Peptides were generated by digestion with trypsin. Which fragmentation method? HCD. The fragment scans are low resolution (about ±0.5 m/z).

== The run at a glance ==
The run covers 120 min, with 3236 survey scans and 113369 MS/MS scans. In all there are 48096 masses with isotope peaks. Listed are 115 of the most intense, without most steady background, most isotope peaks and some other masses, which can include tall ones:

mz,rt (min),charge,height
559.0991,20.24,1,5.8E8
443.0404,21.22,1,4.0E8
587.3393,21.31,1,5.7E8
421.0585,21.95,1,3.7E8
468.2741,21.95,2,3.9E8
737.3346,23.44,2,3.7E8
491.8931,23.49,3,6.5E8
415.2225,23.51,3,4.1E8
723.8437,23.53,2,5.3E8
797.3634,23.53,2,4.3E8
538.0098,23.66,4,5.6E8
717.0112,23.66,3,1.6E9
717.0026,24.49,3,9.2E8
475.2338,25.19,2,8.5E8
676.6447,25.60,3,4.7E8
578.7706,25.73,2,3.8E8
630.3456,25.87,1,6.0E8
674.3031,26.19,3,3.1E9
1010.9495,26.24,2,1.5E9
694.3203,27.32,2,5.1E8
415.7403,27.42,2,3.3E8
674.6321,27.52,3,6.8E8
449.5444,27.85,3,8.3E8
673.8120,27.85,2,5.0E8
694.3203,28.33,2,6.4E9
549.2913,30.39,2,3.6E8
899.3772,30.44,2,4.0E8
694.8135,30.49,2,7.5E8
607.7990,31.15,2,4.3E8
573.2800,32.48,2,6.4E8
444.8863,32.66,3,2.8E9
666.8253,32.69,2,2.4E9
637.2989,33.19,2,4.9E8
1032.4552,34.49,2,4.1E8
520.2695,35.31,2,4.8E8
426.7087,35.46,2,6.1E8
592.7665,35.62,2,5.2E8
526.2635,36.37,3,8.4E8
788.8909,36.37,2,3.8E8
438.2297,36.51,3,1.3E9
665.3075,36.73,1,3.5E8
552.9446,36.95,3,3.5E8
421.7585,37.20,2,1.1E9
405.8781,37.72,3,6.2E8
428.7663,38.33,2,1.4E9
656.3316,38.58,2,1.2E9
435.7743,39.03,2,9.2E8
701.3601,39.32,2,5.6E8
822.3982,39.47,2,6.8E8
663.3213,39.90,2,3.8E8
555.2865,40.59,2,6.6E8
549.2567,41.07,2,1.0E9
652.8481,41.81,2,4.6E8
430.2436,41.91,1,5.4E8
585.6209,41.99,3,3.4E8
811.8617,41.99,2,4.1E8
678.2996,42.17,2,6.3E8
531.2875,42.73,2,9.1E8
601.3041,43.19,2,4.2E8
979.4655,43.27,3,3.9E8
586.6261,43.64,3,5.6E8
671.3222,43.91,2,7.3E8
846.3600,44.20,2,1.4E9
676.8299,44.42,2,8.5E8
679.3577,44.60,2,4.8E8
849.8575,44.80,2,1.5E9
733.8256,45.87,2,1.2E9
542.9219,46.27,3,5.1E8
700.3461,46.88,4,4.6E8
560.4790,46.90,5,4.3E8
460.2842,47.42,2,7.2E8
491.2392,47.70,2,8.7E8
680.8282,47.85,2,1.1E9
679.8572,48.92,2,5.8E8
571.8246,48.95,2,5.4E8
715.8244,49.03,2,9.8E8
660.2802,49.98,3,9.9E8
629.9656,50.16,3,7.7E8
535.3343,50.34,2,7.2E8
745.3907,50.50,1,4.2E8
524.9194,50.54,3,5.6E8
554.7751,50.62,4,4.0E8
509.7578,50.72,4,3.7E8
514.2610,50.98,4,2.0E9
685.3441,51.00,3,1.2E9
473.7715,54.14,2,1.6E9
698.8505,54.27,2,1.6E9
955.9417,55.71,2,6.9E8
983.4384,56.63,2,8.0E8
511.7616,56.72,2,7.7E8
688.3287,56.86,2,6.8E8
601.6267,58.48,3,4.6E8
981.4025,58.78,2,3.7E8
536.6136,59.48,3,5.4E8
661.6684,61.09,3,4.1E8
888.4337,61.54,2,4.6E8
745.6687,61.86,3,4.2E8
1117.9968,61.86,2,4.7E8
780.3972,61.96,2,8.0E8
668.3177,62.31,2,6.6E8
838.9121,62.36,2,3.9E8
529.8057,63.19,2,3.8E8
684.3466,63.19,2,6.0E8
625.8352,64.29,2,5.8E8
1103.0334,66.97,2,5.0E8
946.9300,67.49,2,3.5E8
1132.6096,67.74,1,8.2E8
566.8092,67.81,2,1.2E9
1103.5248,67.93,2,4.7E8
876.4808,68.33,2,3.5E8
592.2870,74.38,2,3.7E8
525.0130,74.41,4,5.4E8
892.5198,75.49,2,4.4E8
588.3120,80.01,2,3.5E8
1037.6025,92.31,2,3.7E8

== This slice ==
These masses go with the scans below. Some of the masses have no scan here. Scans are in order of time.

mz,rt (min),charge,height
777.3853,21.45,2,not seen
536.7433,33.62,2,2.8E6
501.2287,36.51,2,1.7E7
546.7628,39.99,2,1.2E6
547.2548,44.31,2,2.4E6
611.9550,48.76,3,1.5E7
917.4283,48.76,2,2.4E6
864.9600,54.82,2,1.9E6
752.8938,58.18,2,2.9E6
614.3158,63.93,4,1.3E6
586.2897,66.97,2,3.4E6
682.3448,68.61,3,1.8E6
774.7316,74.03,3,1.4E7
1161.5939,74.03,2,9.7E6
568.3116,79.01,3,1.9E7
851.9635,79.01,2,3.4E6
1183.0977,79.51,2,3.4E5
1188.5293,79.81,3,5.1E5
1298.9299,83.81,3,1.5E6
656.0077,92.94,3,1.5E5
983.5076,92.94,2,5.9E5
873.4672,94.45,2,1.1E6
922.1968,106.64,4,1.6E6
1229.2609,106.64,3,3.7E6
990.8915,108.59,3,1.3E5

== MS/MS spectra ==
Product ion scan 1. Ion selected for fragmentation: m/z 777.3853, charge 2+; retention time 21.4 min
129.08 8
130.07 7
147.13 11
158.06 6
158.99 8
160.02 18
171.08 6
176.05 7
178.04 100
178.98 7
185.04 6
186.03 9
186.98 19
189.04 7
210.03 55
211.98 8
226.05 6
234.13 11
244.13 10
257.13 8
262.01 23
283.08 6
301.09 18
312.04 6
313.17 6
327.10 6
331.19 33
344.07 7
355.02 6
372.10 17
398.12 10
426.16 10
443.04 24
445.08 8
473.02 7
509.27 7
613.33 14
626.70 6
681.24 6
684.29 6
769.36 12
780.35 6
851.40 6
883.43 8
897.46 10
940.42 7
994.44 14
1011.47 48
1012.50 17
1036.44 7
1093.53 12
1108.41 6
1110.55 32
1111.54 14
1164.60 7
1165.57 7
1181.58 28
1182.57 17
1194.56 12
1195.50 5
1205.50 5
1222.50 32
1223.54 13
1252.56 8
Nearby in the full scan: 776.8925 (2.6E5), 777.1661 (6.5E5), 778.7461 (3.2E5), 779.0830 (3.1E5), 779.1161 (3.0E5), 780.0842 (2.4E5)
Fragment annotation:
147.13  y1
234.13  y2
331.19  y3
445.08  y4
613.33  y6
769.36  y7
897.46  y8
1011.47  y9
1110.55  y10
1181.58  y11
1252.56  y12
626.70  y12²⁺
186.98  b2
301.09  b3
372.10  b4
443.04  b5
940.42  b9
1108.41  b11
1222.50  b12
129.08  y1-H2O
313.17  y3-H2O
994.44  y9-NH3
1093.53  y10-NH3
1164.60  y11-NH3
283.08  b3-H2O
355.02  b4-NH3
426.16  b5-NH3
1205.50  b12-NH3
158.99  a2
344.07  a4
1194.56  a12
1012.50  y9 13C
1111.54  y10 13C
1182.57  y11 13C
1223.54  b12 13C
Matches: {"GENAAVNQRPANPSK via the M+1 peak": "80%", "GENAAVN[Deamidated]QRPANPSK": "5%"}

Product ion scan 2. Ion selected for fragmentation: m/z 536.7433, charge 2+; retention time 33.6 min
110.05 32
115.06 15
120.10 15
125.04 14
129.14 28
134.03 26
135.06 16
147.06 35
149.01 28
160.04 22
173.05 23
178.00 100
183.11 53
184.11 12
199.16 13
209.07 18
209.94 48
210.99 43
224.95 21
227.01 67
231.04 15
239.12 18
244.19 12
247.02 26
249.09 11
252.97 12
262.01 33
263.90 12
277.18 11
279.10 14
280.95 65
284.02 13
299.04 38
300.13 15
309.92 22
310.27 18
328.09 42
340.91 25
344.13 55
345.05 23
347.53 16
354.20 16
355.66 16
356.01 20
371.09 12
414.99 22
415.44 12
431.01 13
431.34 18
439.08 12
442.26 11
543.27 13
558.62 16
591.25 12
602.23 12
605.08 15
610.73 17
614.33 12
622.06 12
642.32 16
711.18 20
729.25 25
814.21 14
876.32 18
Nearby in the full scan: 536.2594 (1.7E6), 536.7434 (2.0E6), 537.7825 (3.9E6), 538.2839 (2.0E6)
Fragment annotation:
134.03  y1
247.02  y2
344.13  y3
115.06  b2
442.26  b5
642.32  b7
729.25  b8
711.18  b8-H2O
Matches: {"GGPETEASPLD": "90%"}

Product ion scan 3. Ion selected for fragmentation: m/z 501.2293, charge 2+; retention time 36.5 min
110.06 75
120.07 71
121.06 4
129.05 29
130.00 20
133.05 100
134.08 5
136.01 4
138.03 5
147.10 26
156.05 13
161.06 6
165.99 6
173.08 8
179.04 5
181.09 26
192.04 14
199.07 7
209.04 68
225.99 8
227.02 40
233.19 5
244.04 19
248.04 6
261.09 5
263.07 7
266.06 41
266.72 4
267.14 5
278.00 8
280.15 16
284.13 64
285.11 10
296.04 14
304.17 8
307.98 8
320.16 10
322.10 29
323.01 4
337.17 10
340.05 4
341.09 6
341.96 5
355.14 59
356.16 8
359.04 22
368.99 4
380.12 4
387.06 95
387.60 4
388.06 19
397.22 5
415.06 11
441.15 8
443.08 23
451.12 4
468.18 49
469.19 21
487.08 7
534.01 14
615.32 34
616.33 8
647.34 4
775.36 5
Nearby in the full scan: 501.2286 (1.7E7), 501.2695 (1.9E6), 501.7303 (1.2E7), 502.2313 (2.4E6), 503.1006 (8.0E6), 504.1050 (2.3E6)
Fragment annotation:
147.10  y1
284.13  y2
355.14  y3
468.18  y4
615.32  y5
775.36  y6
227.02  b2
387.06  b3
534.01  b4
647.34  b5
129.05  y1-H2O
266.06  y2-H2O
337.17  y3-H2O
209.04  b2-H2O
368.99  b3-H2O
199.07  a2
359.04  a3
110.06  immonium H
120.07  immonium F
356.16  y3 13C
469.19  y4 13C
616.33  y5 13C
Matches: {"[Gln->pyro-Glu]-QDC[Carbamidomethyl]FLAHK": "99%"}

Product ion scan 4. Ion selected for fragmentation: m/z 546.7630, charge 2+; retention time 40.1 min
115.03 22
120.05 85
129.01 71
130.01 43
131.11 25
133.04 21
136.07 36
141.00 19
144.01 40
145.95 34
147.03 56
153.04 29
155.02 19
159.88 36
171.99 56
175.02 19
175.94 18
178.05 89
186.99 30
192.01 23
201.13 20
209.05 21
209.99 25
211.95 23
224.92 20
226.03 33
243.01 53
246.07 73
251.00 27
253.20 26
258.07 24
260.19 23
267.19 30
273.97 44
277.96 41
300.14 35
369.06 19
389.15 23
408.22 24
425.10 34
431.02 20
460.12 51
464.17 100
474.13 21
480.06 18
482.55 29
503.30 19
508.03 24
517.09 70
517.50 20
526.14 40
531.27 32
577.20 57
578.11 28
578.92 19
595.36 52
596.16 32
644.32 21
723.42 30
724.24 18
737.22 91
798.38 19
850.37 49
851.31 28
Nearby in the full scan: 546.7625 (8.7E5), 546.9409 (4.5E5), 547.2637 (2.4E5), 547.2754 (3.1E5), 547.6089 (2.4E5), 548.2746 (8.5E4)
Fragment annotation:
147.03  y1
277.96  y2
464.17  y4
577.20  y5
737.22  y6
369.06  y6²⁺
850.37  y7
171.99  b2
243.01  b3
129.01  y1-H2O
389.15  y3-H2O
155.02  b2-NH3
224.92  b3-H2O
226.03  b3-NH3
144.01  a2
578.11  y5 13C
851.31  y7 13C
Matches: {"NGAIC[Carbamidomethyl]IGEMK": "99%"}

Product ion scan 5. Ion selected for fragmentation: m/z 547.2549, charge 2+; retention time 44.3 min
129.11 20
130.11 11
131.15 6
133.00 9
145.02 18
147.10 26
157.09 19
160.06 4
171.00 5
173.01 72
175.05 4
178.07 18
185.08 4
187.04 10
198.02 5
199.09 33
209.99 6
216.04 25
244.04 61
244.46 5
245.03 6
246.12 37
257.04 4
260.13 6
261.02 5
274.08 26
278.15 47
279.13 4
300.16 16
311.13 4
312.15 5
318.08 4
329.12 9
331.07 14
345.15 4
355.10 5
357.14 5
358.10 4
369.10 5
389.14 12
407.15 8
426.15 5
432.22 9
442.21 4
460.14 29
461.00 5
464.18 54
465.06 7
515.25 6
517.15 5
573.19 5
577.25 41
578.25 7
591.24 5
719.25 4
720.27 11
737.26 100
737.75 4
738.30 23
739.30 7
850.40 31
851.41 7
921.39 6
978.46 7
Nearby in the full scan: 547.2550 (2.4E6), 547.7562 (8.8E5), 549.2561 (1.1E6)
Compared with scan 4, this peptide measures about 0.98 Da heavier. Shared peaks include scan 4's y1, y2, y4, y5, y6, y6²⁺ and y7.
Fragment annotation:
147.10  y1
278.15  y2
407.15  y3
464.18  y4
577.25  y5
737.26  y6
369.10  y6²⁺
850.40  y7
921.39  y8
978.46  y9
173.01  b2
244.04  b3
357.14  b4
517.15  b5
129.11  y1-H2O
260.13  y2-H2O
389.14  y3-H2O
719.25  y6-H2O
720.27  y6-NH3
145.02  a2
216.04  a3
329.12  a4
465.06  y4 13C
578.25  y5 13C
851.41  y7 13C
Matches: {"N[Deamidated]GAIC[Carbamidomethyl]IGEMK": "99%"}

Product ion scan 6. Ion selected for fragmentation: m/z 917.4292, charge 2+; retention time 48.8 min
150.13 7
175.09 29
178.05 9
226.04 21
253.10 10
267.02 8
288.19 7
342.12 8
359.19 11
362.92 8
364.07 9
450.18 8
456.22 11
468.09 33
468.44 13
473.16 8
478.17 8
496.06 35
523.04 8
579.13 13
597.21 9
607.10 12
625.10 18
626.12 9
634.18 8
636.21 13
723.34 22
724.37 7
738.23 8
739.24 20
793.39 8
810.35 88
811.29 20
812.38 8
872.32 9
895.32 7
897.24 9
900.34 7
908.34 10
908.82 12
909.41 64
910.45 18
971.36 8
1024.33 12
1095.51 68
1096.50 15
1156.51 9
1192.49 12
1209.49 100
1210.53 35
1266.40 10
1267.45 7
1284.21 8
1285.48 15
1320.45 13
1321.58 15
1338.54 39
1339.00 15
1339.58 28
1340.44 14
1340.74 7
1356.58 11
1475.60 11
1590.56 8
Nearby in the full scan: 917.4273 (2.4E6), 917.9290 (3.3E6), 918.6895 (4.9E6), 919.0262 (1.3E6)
Fragment annotation:
175.09  y1
288.19  y2
473.16  y4
636.21  y5
723.34  y6
810.35  y7
909.41  y8
1095.51  y9
1209.49  y10
1338.54  y11
1590.56  y13
496.06  b5
625.10  b6
739.24  b7
1024.33  b9
456.22  y4-NH3
793.39  y7-NH3
1192.49  y10-NH3
1321.58  y11-NH3
226.04  b3-H2O
478.17  b5-H2O
607.10  b6-H2O
468.09  a5
597.21  a6
342.12  y3-NH3 or b4-NH3
359.19  y3 or b4
738.23  y12²⁺ or b13²⁺
1475.60  y12 or b13
626.12  b6 13C
724.37  y6 13C
811.29  y7 13C
910.45  y8 13C
1096.50  y9 13C
1210.53  y10 13C
Matches: {"GSVDHENWVSSYNALR": "99%"}

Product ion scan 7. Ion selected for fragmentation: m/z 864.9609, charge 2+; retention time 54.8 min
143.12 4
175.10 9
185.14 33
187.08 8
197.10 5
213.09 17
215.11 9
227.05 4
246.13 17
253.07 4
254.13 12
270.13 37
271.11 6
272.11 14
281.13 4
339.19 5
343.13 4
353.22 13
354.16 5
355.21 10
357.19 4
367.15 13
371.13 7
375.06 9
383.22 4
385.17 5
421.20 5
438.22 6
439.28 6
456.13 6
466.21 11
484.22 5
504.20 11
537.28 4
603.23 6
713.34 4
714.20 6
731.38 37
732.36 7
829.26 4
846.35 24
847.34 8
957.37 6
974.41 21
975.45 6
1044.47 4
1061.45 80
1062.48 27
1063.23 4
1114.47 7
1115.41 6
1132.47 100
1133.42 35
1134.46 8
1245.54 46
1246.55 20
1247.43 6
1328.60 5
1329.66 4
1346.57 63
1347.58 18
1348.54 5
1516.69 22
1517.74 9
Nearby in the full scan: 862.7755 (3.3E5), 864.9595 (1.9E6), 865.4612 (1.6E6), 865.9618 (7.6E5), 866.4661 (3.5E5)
Fragment annotation:
175.10  y1
246.13  y2
375.06  y3
504.20  y4
603.23  y5
731.38  y6
846.35  y7
974.41  y8
1061.45  y9
1132.47  y10
1245.54  y11
1346.57  y12
1516.69  y14
213.09  b2
270.13  b3
383.22  b4
484.22  b5
357.19  y3-H2O
713.34  y6-H2O
714.20  y6-NH3
829.26  y7-NH3
957.37  y8-NH3
1044.47  y9-NH3
1114.47  y10-H2O
1328.60  y12-H2O
253.07  b3-NH3
466.21  b5-H2O
185.14  a2
355.21  a4
732.36  y6 13C
847.34  y7 13C
975.45  y8 13C
1062.48  y9 13C
1133.42  y10 13C
1246.55  y11 13C
1347.58  y12 13C
1517.74  y14 13C
Matches: {"LVGLTLASQDQVEEAR": "99%"}

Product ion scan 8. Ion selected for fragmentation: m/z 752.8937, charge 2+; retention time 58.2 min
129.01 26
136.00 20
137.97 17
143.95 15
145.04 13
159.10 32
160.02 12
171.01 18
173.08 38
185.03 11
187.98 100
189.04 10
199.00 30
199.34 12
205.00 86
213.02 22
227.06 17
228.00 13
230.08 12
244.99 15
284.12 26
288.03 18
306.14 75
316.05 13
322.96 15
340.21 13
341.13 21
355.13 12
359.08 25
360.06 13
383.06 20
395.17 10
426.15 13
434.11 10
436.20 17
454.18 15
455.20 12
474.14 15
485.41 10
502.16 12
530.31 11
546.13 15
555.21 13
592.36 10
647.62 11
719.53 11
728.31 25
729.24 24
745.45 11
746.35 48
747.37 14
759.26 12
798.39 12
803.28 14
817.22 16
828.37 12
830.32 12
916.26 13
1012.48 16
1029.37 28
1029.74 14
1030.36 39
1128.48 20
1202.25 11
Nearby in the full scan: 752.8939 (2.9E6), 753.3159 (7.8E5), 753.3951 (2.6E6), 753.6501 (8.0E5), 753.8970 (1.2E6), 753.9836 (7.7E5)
Fragment annotation:
205.00  y1
306.14  y2
759.26  y7
227.06  b2
341.13  b3
455.20  b4
746.35  b6
1029.37  b9
1128.48  b10
187.98  y1-NH3
288.03  y2-H2O
359.08  y3-H2O
728.31  b6-H2O
1012.48  b9-NH3
199.00  a2
555.21  a5
136.00  immonium Y
159.10  immonium W
747.37  b6 13C
Matches: {"LLNNKYPDAVATW": "99%"}

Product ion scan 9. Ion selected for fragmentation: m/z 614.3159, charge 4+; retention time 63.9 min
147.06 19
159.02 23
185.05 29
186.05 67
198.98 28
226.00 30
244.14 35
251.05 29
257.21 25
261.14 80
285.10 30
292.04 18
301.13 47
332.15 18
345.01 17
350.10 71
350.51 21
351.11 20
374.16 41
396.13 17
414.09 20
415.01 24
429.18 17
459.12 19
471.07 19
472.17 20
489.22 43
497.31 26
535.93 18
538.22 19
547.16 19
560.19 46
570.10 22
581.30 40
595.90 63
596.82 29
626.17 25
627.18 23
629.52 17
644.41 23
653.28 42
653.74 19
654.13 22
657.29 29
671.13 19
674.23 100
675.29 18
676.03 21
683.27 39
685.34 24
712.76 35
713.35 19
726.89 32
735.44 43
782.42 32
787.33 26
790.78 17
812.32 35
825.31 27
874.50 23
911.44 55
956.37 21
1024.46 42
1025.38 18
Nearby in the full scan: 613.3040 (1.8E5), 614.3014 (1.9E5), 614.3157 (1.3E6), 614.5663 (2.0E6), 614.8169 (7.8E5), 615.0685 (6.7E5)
Fragment annotation:
147.06  y1
261.14  y2
374.16  y3
489.22  y4
560.19  y5
674.23  y6
787.33  y7
874.50  y8
350.10  b3
497.31  b4
626.17  b5
683.27  b6
782.42  b7
911.44  b8
1024.46  b9
581.30  b10²⁺
653.28  b12²⁺
726.89  b13²⁺
790.78  b14²⁺
472.17  y4-NH3
657.29  y6-NH3
332.15  b3-H2O
644.41  b12-H2O²⁺
825.31  b15-H2O²⁺
185.05  a2
675.29  y6 13C
1025.38  b9 13C
Matches: {"VLHFEGVEIHSGFQSLNADINK": "99%"}

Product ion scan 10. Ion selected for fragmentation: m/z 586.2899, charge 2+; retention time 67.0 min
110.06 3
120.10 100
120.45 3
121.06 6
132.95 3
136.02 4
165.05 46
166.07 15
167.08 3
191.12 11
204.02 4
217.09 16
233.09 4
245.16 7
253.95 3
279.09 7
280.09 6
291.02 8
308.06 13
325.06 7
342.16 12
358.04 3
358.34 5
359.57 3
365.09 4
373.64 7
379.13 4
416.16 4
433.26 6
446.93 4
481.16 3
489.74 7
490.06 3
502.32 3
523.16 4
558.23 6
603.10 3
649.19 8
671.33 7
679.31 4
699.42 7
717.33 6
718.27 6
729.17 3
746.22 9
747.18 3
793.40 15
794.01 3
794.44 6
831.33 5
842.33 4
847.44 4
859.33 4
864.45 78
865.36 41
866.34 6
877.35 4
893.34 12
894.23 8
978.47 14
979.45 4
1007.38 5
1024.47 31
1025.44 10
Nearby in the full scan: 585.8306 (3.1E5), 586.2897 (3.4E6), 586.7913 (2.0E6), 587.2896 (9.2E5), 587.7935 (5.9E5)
Fragment annotation:
166.07  y1
279.09  y2
523.16  y4
679.31  y5
793.40  y6
864.45  y7
1024.47  y8
308.06  b2
379.13  b3
649.19  b5
746.22  b6
893.34  b7
847.44  y7-NH3
1007.38  y8-NH3
291.02  b2-NH3
729.17  b6-NH3
718.27  a6
978.47  a8
747.18  b6 13C
865.36  y7 13C
894.23  b7 13C
1025.44  y8 13C
Matches: {"FC[Carbamidomethyl]ANRPFLF": "99%"}

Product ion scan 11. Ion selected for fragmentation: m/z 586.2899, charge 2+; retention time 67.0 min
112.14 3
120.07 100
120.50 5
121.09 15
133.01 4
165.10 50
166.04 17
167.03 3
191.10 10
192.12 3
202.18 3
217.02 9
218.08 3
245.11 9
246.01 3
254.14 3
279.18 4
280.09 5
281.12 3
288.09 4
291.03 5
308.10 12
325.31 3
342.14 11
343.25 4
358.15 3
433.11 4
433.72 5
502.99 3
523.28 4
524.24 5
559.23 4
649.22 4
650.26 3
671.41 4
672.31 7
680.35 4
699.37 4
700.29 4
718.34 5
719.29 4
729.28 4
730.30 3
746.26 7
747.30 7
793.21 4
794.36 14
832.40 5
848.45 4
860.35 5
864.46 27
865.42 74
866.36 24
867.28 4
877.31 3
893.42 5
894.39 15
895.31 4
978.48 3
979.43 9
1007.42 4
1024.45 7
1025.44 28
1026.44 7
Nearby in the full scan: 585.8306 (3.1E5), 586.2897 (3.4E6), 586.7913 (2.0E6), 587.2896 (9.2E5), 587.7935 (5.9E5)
The same precursor as scan 10 and at about the same time. The peaks in common include that scan's b5, b6, b7, y1, y2, y4, y7 and y8.
Fragment annotation:
166.04  y1
279.18  y2
523.28  y4
864.46  y7
1024.45  y8
308.10  b2
649.22  b5
746.26  b6
893.42  b7
1007.42  y8-NH3
729.28  b6-NH3
280.09  a2
718.34  a6
865.42  a7
978.48  a8
Matches: {"FC[Carbamidomethyl]ANRPFLF": "99%"}

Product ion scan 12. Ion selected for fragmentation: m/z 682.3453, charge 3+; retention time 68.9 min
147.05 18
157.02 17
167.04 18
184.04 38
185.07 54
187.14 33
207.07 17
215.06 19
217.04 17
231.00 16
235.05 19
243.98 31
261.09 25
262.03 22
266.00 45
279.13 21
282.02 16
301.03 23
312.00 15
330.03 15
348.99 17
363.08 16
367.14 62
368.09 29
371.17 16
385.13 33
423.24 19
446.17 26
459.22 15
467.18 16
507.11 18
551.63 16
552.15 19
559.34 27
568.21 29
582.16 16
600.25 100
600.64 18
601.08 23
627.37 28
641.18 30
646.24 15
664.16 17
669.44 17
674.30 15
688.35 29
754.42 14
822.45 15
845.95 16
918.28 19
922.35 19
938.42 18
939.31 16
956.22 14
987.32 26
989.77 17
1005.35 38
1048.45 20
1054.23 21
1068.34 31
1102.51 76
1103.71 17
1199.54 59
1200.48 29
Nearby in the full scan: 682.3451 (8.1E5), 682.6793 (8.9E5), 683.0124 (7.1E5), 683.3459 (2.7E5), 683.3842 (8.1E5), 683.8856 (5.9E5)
Fragment annotation: no ion series assigned
Matches: unassigned

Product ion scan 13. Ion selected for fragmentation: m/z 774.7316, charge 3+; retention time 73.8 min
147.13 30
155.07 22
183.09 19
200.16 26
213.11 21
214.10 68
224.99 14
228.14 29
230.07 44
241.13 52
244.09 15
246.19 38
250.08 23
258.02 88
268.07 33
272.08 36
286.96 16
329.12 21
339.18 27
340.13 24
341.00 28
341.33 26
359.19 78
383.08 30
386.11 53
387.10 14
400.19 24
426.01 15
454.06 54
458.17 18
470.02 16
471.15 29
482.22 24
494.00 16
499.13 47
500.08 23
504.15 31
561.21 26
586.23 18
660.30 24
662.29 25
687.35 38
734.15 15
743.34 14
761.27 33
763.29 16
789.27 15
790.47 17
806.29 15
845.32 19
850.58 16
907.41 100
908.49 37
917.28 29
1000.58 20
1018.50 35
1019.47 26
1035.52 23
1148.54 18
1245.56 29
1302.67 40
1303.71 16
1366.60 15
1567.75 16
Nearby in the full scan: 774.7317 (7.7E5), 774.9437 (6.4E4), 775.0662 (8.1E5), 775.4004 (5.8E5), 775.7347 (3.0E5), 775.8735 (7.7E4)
Fragment annotation:
147.13  y1
246.19  y2
359.19  y3
458.17  y4
230.07  y4²⁺
586.23  y5
687.35  y6
850.58  y7
907.41  y8
1035.52  y9
1148.54  y10
1245.56  y11
1302.67  y12
272.08  b3
386.11  b4
499.13  b5
250.08  b5²⁺
228.14  y2-H2O
1018.50  y9-NH3
155.07  b2-H2O
482.22  b5-NH3
244.09  a3
471.15  a5
387.10  b4 13C
908.49  y8 13C
1019.47  y9-NH3 13C
1303.71  y12 13C
Matches: {"GDVNIPC[Carbamidomethyl]TYGPLQGYTQVLVK": "99%"}

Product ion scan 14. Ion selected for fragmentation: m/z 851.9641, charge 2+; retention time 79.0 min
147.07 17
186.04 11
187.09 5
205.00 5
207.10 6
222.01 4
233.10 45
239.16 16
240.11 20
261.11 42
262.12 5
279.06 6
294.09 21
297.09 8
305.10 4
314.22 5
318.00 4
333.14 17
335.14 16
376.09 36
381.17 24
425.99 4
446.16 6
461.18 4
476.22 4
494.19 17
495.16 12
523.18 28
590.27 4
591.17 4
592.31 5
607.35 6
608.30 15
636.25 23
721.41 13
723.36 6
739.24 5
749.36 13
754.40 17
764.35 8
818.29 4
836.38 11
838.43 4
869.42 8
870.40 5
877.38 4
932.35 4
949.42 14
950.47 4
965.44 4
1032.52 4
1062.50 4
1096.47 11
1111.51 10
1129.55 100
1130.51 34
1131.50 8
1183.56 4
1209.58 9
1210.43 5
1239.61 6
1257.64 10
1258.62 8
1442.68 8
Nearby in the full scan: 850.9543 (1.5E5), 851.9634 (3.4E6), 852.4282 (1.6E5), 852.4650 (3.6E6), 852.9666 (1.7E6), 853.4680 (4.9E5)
Fragment annotation:
147.07  y1
294.09  y2
381.17  y3
494.19  y4
607.35  y5
754.40  y6
869.42  y7
1032.52  y8
1129.55  y9
1257.64  y10
1442.68  y12
261.11  b2
318.00  b3
446.16  b4
949.42  b8
1096.47  b9
1209.58  b10
476.22  y4-H2O
590.27  y5-NH3
1111.51  y9-H2O
1239.61  y10-H2O
932.35  b8-NH3
233.10  a2
870.40  y7 13C
950.47  b8 13C
1130.51  y9 13C
1210.43  b10 13C
1258.62  y10 13C
Matches: {"LFGQKPYDFLLSFK": "99%"}

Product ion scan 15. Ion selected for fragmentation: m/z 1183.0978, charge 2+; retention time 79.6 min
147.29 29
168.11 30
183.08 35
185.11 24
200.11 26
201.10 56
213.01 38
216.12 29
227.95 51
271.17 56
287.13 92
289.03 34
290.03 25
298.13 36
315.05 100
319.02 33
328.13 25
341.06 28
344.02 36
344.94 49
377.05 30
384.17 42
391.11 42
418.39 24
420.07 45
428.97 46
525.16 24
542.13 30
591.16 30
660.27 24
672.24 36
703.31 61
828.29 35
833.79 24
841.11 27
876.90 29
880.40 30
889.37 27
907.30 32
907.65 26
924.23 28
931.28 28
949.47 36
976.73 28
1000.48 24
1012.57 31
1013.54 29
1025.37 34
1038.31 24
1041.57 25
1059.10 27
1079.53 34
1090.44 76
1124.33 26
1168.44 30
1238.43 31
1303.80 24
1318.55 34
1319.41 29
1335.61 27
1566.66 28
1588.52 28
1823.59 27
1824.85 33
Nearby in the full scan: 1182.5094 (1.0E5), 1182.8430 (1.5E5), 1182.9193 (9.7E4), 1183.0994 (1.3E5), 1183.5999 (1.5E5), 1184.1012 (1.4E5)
Fragment annotation:
147.29  y1
907.30  y8
1566.66  y14
216.12  b2
315.05  b3
428.97  b4
542.13  b5
889.37  y8-H2O
1124.33  y20-H2O²⁺
525.16  b5-NH3
287.13  a3
Matches: {"[Carbamyl]-GDVNIPC[Carbamidomethyl]TYGPLQGYTQVLVK": "40%"}

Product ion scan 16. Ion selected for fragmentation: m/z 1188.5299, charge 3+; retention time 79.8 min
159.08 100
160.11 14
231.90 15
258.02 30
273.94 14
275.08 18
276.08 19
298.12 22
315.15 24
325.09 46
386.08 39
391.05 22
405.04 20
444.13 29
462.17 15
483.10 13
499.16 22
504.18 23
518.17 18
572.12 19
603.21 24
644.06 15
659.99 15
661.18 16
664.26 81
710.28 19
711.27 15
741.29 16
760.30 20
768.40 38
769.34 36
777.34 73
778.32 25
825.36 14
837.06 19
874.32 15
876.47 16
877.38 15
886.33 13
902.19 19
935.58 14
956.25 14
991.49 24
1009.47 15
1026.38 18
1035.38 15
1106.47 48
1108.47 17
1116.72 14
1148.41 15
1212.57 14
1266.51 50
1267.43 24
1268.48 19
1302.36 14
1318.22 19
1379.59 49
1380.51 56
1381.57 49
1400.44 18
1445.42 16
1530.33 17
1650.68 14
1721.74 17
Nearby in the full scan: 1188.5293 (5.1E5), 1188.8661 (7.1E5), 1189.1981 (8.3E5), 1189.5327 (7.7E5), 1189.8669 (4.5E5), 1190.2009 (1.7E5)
Fragment annotation:
504.18  y4
664.26  y5
777.34  y6
876.47  y7
991.49  y8
1106.47  y9
1266.51  y10
1379.59  y11
825.36  y14²⁺
258.02  b2
444.13  b3
572.12  b4
768.40  b6
760.30  y6-NH3
159.08  immonium W
778.32  y6 13C
1267.43  y10 13C
Matches: {"[Carbamyl]-DVWKPVPC[Carbamidomethyl]QIC[Carbamidomethyl]VC[Carbamidomethyl]DNGNVLC[Carbamidomethyl]DDVIC[Carbamidomethyl]DELK": "85%"}

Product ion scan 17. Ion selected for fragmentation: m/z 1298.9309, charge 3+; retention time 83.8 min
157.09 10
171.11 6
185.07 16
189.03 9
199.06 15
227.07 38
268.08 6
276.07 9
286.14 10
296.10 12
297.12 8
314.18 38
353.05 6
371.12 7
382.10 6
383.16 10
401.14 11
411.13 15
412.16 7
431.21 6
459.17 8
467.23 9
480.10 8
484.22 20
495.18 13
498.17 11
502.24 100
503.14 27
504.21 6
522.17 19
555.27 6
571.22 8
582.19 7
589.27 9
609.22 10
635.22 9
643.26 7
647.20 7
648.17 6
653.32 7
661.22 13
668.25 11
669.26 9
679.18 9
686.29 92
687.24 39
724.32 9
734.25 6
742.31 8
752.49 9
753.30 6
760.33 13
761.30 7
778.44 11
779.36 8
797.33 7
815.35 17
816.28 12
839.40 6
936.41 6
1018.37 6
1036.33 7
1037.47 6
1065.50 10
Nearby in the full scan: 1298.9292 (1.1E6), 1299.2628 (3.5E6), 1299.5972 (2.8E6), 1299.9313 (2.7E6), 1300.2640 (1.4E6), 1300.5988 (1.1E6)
Fragment annotation:
189.03  y2
276.07  y3
502.24  y5
589.27  y6
686.29  y7
815.35  y8
185.07  b2
286.14  b3
679.18  b6
778.44  b7
1036.33  b9
171.11  y2-H2O
484.22  y5-H2O
571.22  y6-H2O
668.25  y7-H2O
797.33  y8-H2O
268.08  b3-H2O
431.21  b4-H2O
661.22  b6-H2O
760.33  b7-H2O
1018.37  b9-H2O
157.09  a2
503.14  y5 13C
687.24  y7 13C
761.30  b7-H2O 13C
Matches: {"ALTYTEVEEC[Carbamidomethyl]GC[Carbamidomethyl]AGLQC[Carbamidomethyl]DSPGGLGLSAVALEPSPESGL": "90%"}

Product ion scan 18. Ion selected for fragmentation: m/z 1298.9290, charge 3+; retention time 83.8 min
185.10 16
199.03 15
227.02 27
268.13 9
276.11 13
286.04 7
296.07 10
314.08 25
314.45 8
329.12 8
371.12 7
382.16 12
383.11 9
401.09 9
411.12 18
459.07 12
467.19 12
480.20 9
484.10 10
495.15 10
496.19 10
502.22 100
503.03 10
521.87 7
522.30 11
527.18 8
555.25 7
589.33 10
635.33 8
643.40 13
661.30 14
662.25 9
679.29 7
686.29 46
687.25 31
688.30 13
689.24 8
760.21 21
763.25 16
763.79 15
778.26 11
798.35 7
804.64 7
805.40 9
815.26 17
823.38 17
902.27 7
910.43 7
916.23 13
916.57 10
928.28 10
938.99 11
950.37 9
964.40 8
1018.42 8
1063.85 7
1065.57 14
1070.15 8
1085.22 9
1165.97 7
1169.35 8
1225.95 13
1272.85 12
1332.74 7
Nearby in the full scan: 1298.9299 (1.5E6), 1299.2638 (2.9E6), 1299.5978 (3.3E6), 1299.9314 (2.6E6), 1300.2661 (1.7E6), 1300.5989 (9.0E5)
Same precursor as scan 17 and at about the same time. Shared peaks include scan 17's b3, b6, b7, y3, y5, y6, y7 and y8.
Fragment annotation:
276.11  y3
502.22  y5
589.33  y6
686.29  y7
815.26  y8
928.28  y9
185.10  b2
286.04  b3
679.29  b6
778.26  b7
484.10  y5-H2O
268.13  b3-H2O
661.30  b6-H2O
1018.42  b9-H2O
1063.85  b19-H2O²⁺
1225.95  b23-H2O²⁺
522.30  a5
503.03  y5 13C
Matches: {"ALTYTEVEEC[Carbamidomethyl]GC[Carbamidomethyl]AGLQC[Carbamidomethyl]DSPGGLGLSAVALEPSPESGL": "90%"}

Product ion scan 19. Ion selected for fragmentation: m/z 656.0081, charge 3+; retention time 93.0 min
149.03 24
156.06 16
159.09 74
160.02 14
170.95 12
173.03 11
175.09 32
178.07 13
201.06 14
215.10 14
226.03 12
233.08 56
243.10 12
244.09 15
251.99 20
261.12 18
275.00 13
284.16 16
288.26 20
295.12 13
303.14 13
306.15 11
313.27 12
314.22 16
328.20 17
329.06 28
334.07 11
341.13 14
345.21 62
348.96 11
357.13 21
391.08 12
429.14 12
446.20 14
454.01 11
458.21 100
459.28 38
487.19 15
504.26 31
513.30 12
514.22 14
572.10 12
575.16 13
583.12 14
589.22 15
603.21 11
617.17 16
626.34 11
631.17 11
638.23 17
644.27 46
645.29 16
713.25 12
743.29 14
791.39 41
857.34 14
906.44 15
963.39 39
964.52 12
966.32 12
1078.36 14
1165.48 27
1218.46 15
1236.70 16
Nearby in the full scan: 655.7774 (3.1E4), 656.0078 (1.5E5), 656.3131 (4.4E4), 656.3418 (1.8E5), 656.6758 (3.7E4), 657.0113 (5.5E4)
Fragment annotation:
175.09  y1
288.26  y2
345.21  y3
173.03  y3²⁺
458.21  y4
644.27  y5
791.39  y6
906.44  y7
963.39  y8
1078.36  y9
1165.48  y10
583.12  y10²⁺
1236.70  y11
261.12  b2
504.26  b4
617.17  b5
328.20  y3-NH3
626.34  y5-H2O
243.10  b2-H2O
487.19  b4-NH3
713.25  b6-NH3
233.08  a2
159.09  immonium W
459.28  y4 13C
645.29  y5 13C
964.52  y8 13C
Matches: {"FIENLLASDGDFWIGLR": "99%"}

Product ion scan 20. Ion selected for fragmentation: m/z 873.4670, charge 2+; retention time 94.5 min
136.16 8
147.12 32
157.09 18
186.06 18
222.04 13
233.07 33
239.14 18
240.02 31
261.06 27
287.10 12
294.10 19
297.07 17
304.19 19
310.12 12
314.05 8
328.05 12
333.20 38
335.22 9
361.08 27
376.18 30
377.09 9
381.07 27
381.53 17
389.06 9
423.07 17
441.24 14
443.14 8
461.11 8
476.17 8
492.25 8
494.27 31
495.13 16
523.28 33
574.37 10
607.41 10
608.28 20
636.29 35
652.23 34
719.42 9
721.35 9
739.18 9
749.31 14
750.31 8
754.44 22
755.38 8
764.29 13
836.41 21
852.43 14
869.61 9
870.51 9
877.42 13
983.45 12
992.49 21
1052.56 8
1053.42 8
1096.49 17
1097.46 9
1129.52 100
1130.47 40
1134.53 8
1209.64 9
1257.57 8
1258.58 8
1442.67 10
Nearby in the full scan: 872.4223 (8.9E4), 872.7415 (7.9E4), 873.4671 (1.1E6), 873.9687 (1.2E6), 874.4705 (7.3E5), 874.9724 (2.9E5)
Against scan 14, the neutral mass is about 43.01 Da heavier. Shared peaks include that scan's y2, y3, y4, y5, y6, y9, y10 and y12. Moved by the same mass: scan 14's b2 to 304.19, b3 to 361.08, b8 to 992.49.
Fragment annotation:
147.12  y1
294.10  y2
381.07  y3
494.27  y4
607.41  y5
754.44  y6
1129.52  y9
1257.57  y10
1442.67  y12
157.09  b1
304.19  b2
361.08  b3
877.42  b7
992.49  b8
476.17  y4-H2O
852.43  y7-NH3
287.10  b2-NH3
333.20  a3
461.11  a4
136.16  immonium Y
755.38  y6 13C
1130.47  y9 13C
Matches: {"[Carbamyl]-LFGQKPYDFLLSFK": "90%"}

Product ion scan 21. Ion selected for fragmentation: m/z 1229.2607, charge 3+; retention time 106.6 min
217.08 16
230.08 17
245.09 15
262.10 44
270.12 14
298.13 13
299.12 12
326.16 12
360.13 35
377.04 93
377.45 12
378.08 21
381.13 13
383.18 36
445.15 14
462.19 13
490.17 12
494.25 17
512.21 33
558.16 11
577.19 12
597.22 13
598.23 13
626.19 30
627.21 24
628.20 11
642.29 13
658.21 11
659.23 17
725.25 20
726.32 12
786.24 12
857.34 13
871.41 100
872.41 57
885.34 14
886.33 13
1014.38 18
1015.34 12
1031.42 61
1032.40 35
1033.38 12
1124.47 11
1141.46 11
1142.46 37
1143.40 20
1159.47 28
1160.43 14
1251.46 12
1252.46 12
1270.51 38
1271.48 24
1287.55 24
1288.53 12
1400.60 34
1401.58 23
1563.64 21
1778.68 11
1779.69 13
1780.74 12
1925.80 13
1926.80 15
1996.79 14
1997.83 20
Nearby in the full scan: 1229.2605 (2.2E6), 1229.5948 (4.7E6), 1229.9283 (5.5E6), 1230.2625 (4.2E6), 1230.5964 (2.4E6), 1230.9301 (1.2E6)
Fragment annotation:
383.18  y3
512.21  y4
627.21  y5
871.41  y7
1031.42  y8
1159.47  y9
1287.55  y10
1400.60  y11
1563.64  y12
1778.68  y14
1925.80  y15
1996.79  y16
262.10  b2
377.04  b3
490.17  b4
1251.46  b11
626.19  b11²⁺
494.25  y4-H2O
1014.38  y8-NH3
1141.46  y9-H2O
1270.51  y10-NH3
245.09  b2-NH3
360.13  b3-NH3
658.21  b6-H2O
659.23  b6-NH3
462.19  a4
1142.46  y29³⁺ or y9-NH3
628.20  y5 13C
872.41  y7 13C
1015.34  y8-NH3 13C
1032.40  y8 13C
1160.43  y9 13C
1252.46  b11 13C
1271.48  y10-NH3 13C
1288.53  y10 13C
1401.58  y11 13C
1779.69  y14 13C
1926.80  y15 13C
1997.83  y16 13C
Matches: {"FNDLGEENFQGLVLIAFSQYLQQC[Carbamidomethyl]PFDEHVK": "99%"}

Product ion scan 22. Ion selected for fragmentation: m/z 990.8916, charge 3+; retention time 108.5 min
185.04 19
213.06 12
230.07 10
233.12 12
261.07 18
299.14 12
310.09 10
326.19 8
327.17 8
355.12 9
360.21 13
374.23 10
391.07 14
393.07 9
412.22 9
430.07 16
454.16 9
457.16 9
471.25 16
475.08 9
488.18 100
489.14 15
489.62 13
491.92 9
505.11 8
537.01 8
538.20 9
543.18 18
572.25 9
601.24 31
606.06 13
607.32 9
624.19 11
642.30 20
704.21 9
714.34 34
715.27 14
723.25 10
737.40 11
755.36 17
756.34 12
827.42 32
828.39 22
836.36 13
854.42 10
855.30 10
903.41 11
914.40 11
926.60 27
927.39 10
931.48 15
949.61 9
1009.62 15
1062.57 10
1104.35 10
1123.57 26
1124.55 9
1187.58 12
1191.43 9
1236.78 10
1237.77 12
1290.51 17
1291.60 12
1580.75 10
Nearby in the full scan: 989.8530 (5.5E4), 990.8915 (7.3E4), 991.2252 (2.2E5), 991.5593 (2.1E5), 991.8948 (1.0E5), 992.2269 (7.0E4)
Fragment annotation:
391.07  y3
488.18  y4
601.24  y5
714.34  y6
827.42  y7
926.60  y8
1187.58  y10
213.06  b2
642.30  b6
755.36  b7
854.42  b8
737.40  b7-H2O
185.04  a2
836.36  b15²⁺ or b8-H2O
949.61  b17²⁺ or b9-H2O
489.14  y4 13C
715.27  y6 13C
828.39  y7 13C
Matches: {"VISTQILVLPYVSQELNM[Oxidation]VILLPSER": "99%"}

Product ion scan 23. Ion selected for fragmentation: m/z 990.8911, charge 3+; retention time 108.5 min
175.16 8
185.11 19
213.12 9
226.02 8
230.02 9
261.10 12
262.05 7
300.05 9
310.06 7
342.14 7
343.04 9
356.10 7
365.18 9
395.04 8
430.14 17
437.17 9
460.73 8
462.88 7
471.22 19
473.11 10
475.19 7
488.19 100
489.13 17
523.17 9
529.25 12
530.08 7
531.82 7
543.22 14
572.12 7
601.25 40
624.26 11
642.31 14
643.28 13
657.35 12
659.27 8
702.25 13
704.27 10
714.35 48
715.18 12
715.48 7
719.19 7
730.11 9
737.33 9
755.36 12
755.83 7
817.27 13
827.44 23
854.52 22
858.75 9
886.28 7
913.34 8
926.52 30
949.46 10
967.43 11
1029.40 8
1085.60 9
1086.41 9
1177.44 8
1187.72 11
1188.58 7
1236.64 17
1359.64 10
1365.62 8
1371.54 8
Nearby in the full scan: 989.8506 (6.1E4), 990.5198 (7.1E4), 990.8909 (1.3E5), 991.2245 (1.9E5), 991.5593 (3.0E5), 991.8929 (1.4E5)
Same precursor as scan 22 and at about the same time. The peaks in common include scan 22's b7, b8, y4, y5, y6, y7, y8 and y10.
Fragment annotation:
175.16  y1
488.19  y4
601.25  y5
714.35  y6
827.44  y7
926.52  y8
1187.72  y10
213.12  b2
300.05  b3
529.25  b5
642.31  b6
755.36  b7
854.52  b8
967.43  b9
624.26  b6-H2O
737.33  b7-H2O
185.11  a2
949.46  b17²⁺ or b9-H2O
489.13  y4 13C
715.18  y6 13C
1188.58  y10 13C
Matches: {"VISTQILVLPYVSQELNM[Oxidation]VILLPSER": "99%"}

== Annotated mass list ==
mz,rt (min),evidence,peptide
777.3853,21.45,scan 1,GENAAVNQRPANPSK via the M+1 peak (modification uncertain)
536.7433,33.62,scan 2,GGPETEASPLD
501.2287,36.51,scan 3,[Gln->pyro-Glu]-QDC[Carbamidomethyl]FLAHK
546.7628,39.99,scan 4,NGAIC[Carbamidomethyl]IGEMK
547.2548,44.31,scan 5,N[Deamidated]GAIC[Carbamidomethyl]IGEMK
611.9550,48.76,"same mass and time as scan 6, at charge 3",GSVDHENWVSSYNALR
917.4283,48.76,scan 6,GSVDHENWVSSYNALR
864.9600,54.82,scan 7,LVGLTLASQDQVEEAR
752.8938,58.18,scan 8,LLNNKYPDAVATW
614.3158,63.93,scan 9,VLHFEGVEIHSGFQSLNADINK
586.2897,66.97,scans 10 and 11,FC[Carbamidomethyl]ANRPFLF
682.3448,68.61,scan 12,no label
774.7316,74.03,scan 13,GDVNIPC[Carbamidomethyl]TYGPLQGYTQVLVK
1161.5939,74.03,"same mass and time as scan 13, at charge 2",GDVNIPC[Carbamidomethyl]TYGPLQGYTQVLVK
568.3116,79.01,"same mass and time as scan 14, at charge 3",LFGQKPYDFLLSFK
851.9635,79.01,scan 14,LFGQKPYDFLLSFK
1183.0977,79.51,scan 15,[Carbamyl]-GDVNIPC[Carbamidomethyl]TYGPLQGYTQVLVK (only a guess)
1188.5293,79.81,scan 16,[Carbamyl]-DVWKPVPC[Carbamidomethyl]QIC[Carbamidomethyl]VC[Carbamidomethyl]DNGNVLC[Carbamidomethyl]DDVIC[Carbamidomethyl]DELK
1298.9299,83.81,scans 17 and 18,ALTYTEVEEC[Carbamidomethyl]GC[Carbamidomethyl]AGLQC[Carbamidomethyl]DSPGGLGLSAVALEPSPESGL
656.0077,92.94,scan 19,FIENLLASDGDFWIGLR
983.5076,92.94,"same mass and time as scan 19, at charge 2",FIENLLASDGDFWIGLR
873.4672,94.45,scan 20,[Carbamyl]-LFGQKPYDFLLSFK
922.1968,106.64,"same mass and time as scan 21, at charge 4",FNDLGEENFQGLVLIAFSQYLQQC[Carbamidomethyl]PFDEHVK
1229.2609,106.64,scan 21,FNDLGEENFQGLVLIAFSQYLQQC[Carbamidomethyl]PFDEHVK
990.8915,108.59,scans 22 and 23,VISTQILVLPYVSQELNM[Oxidation]VILLPSER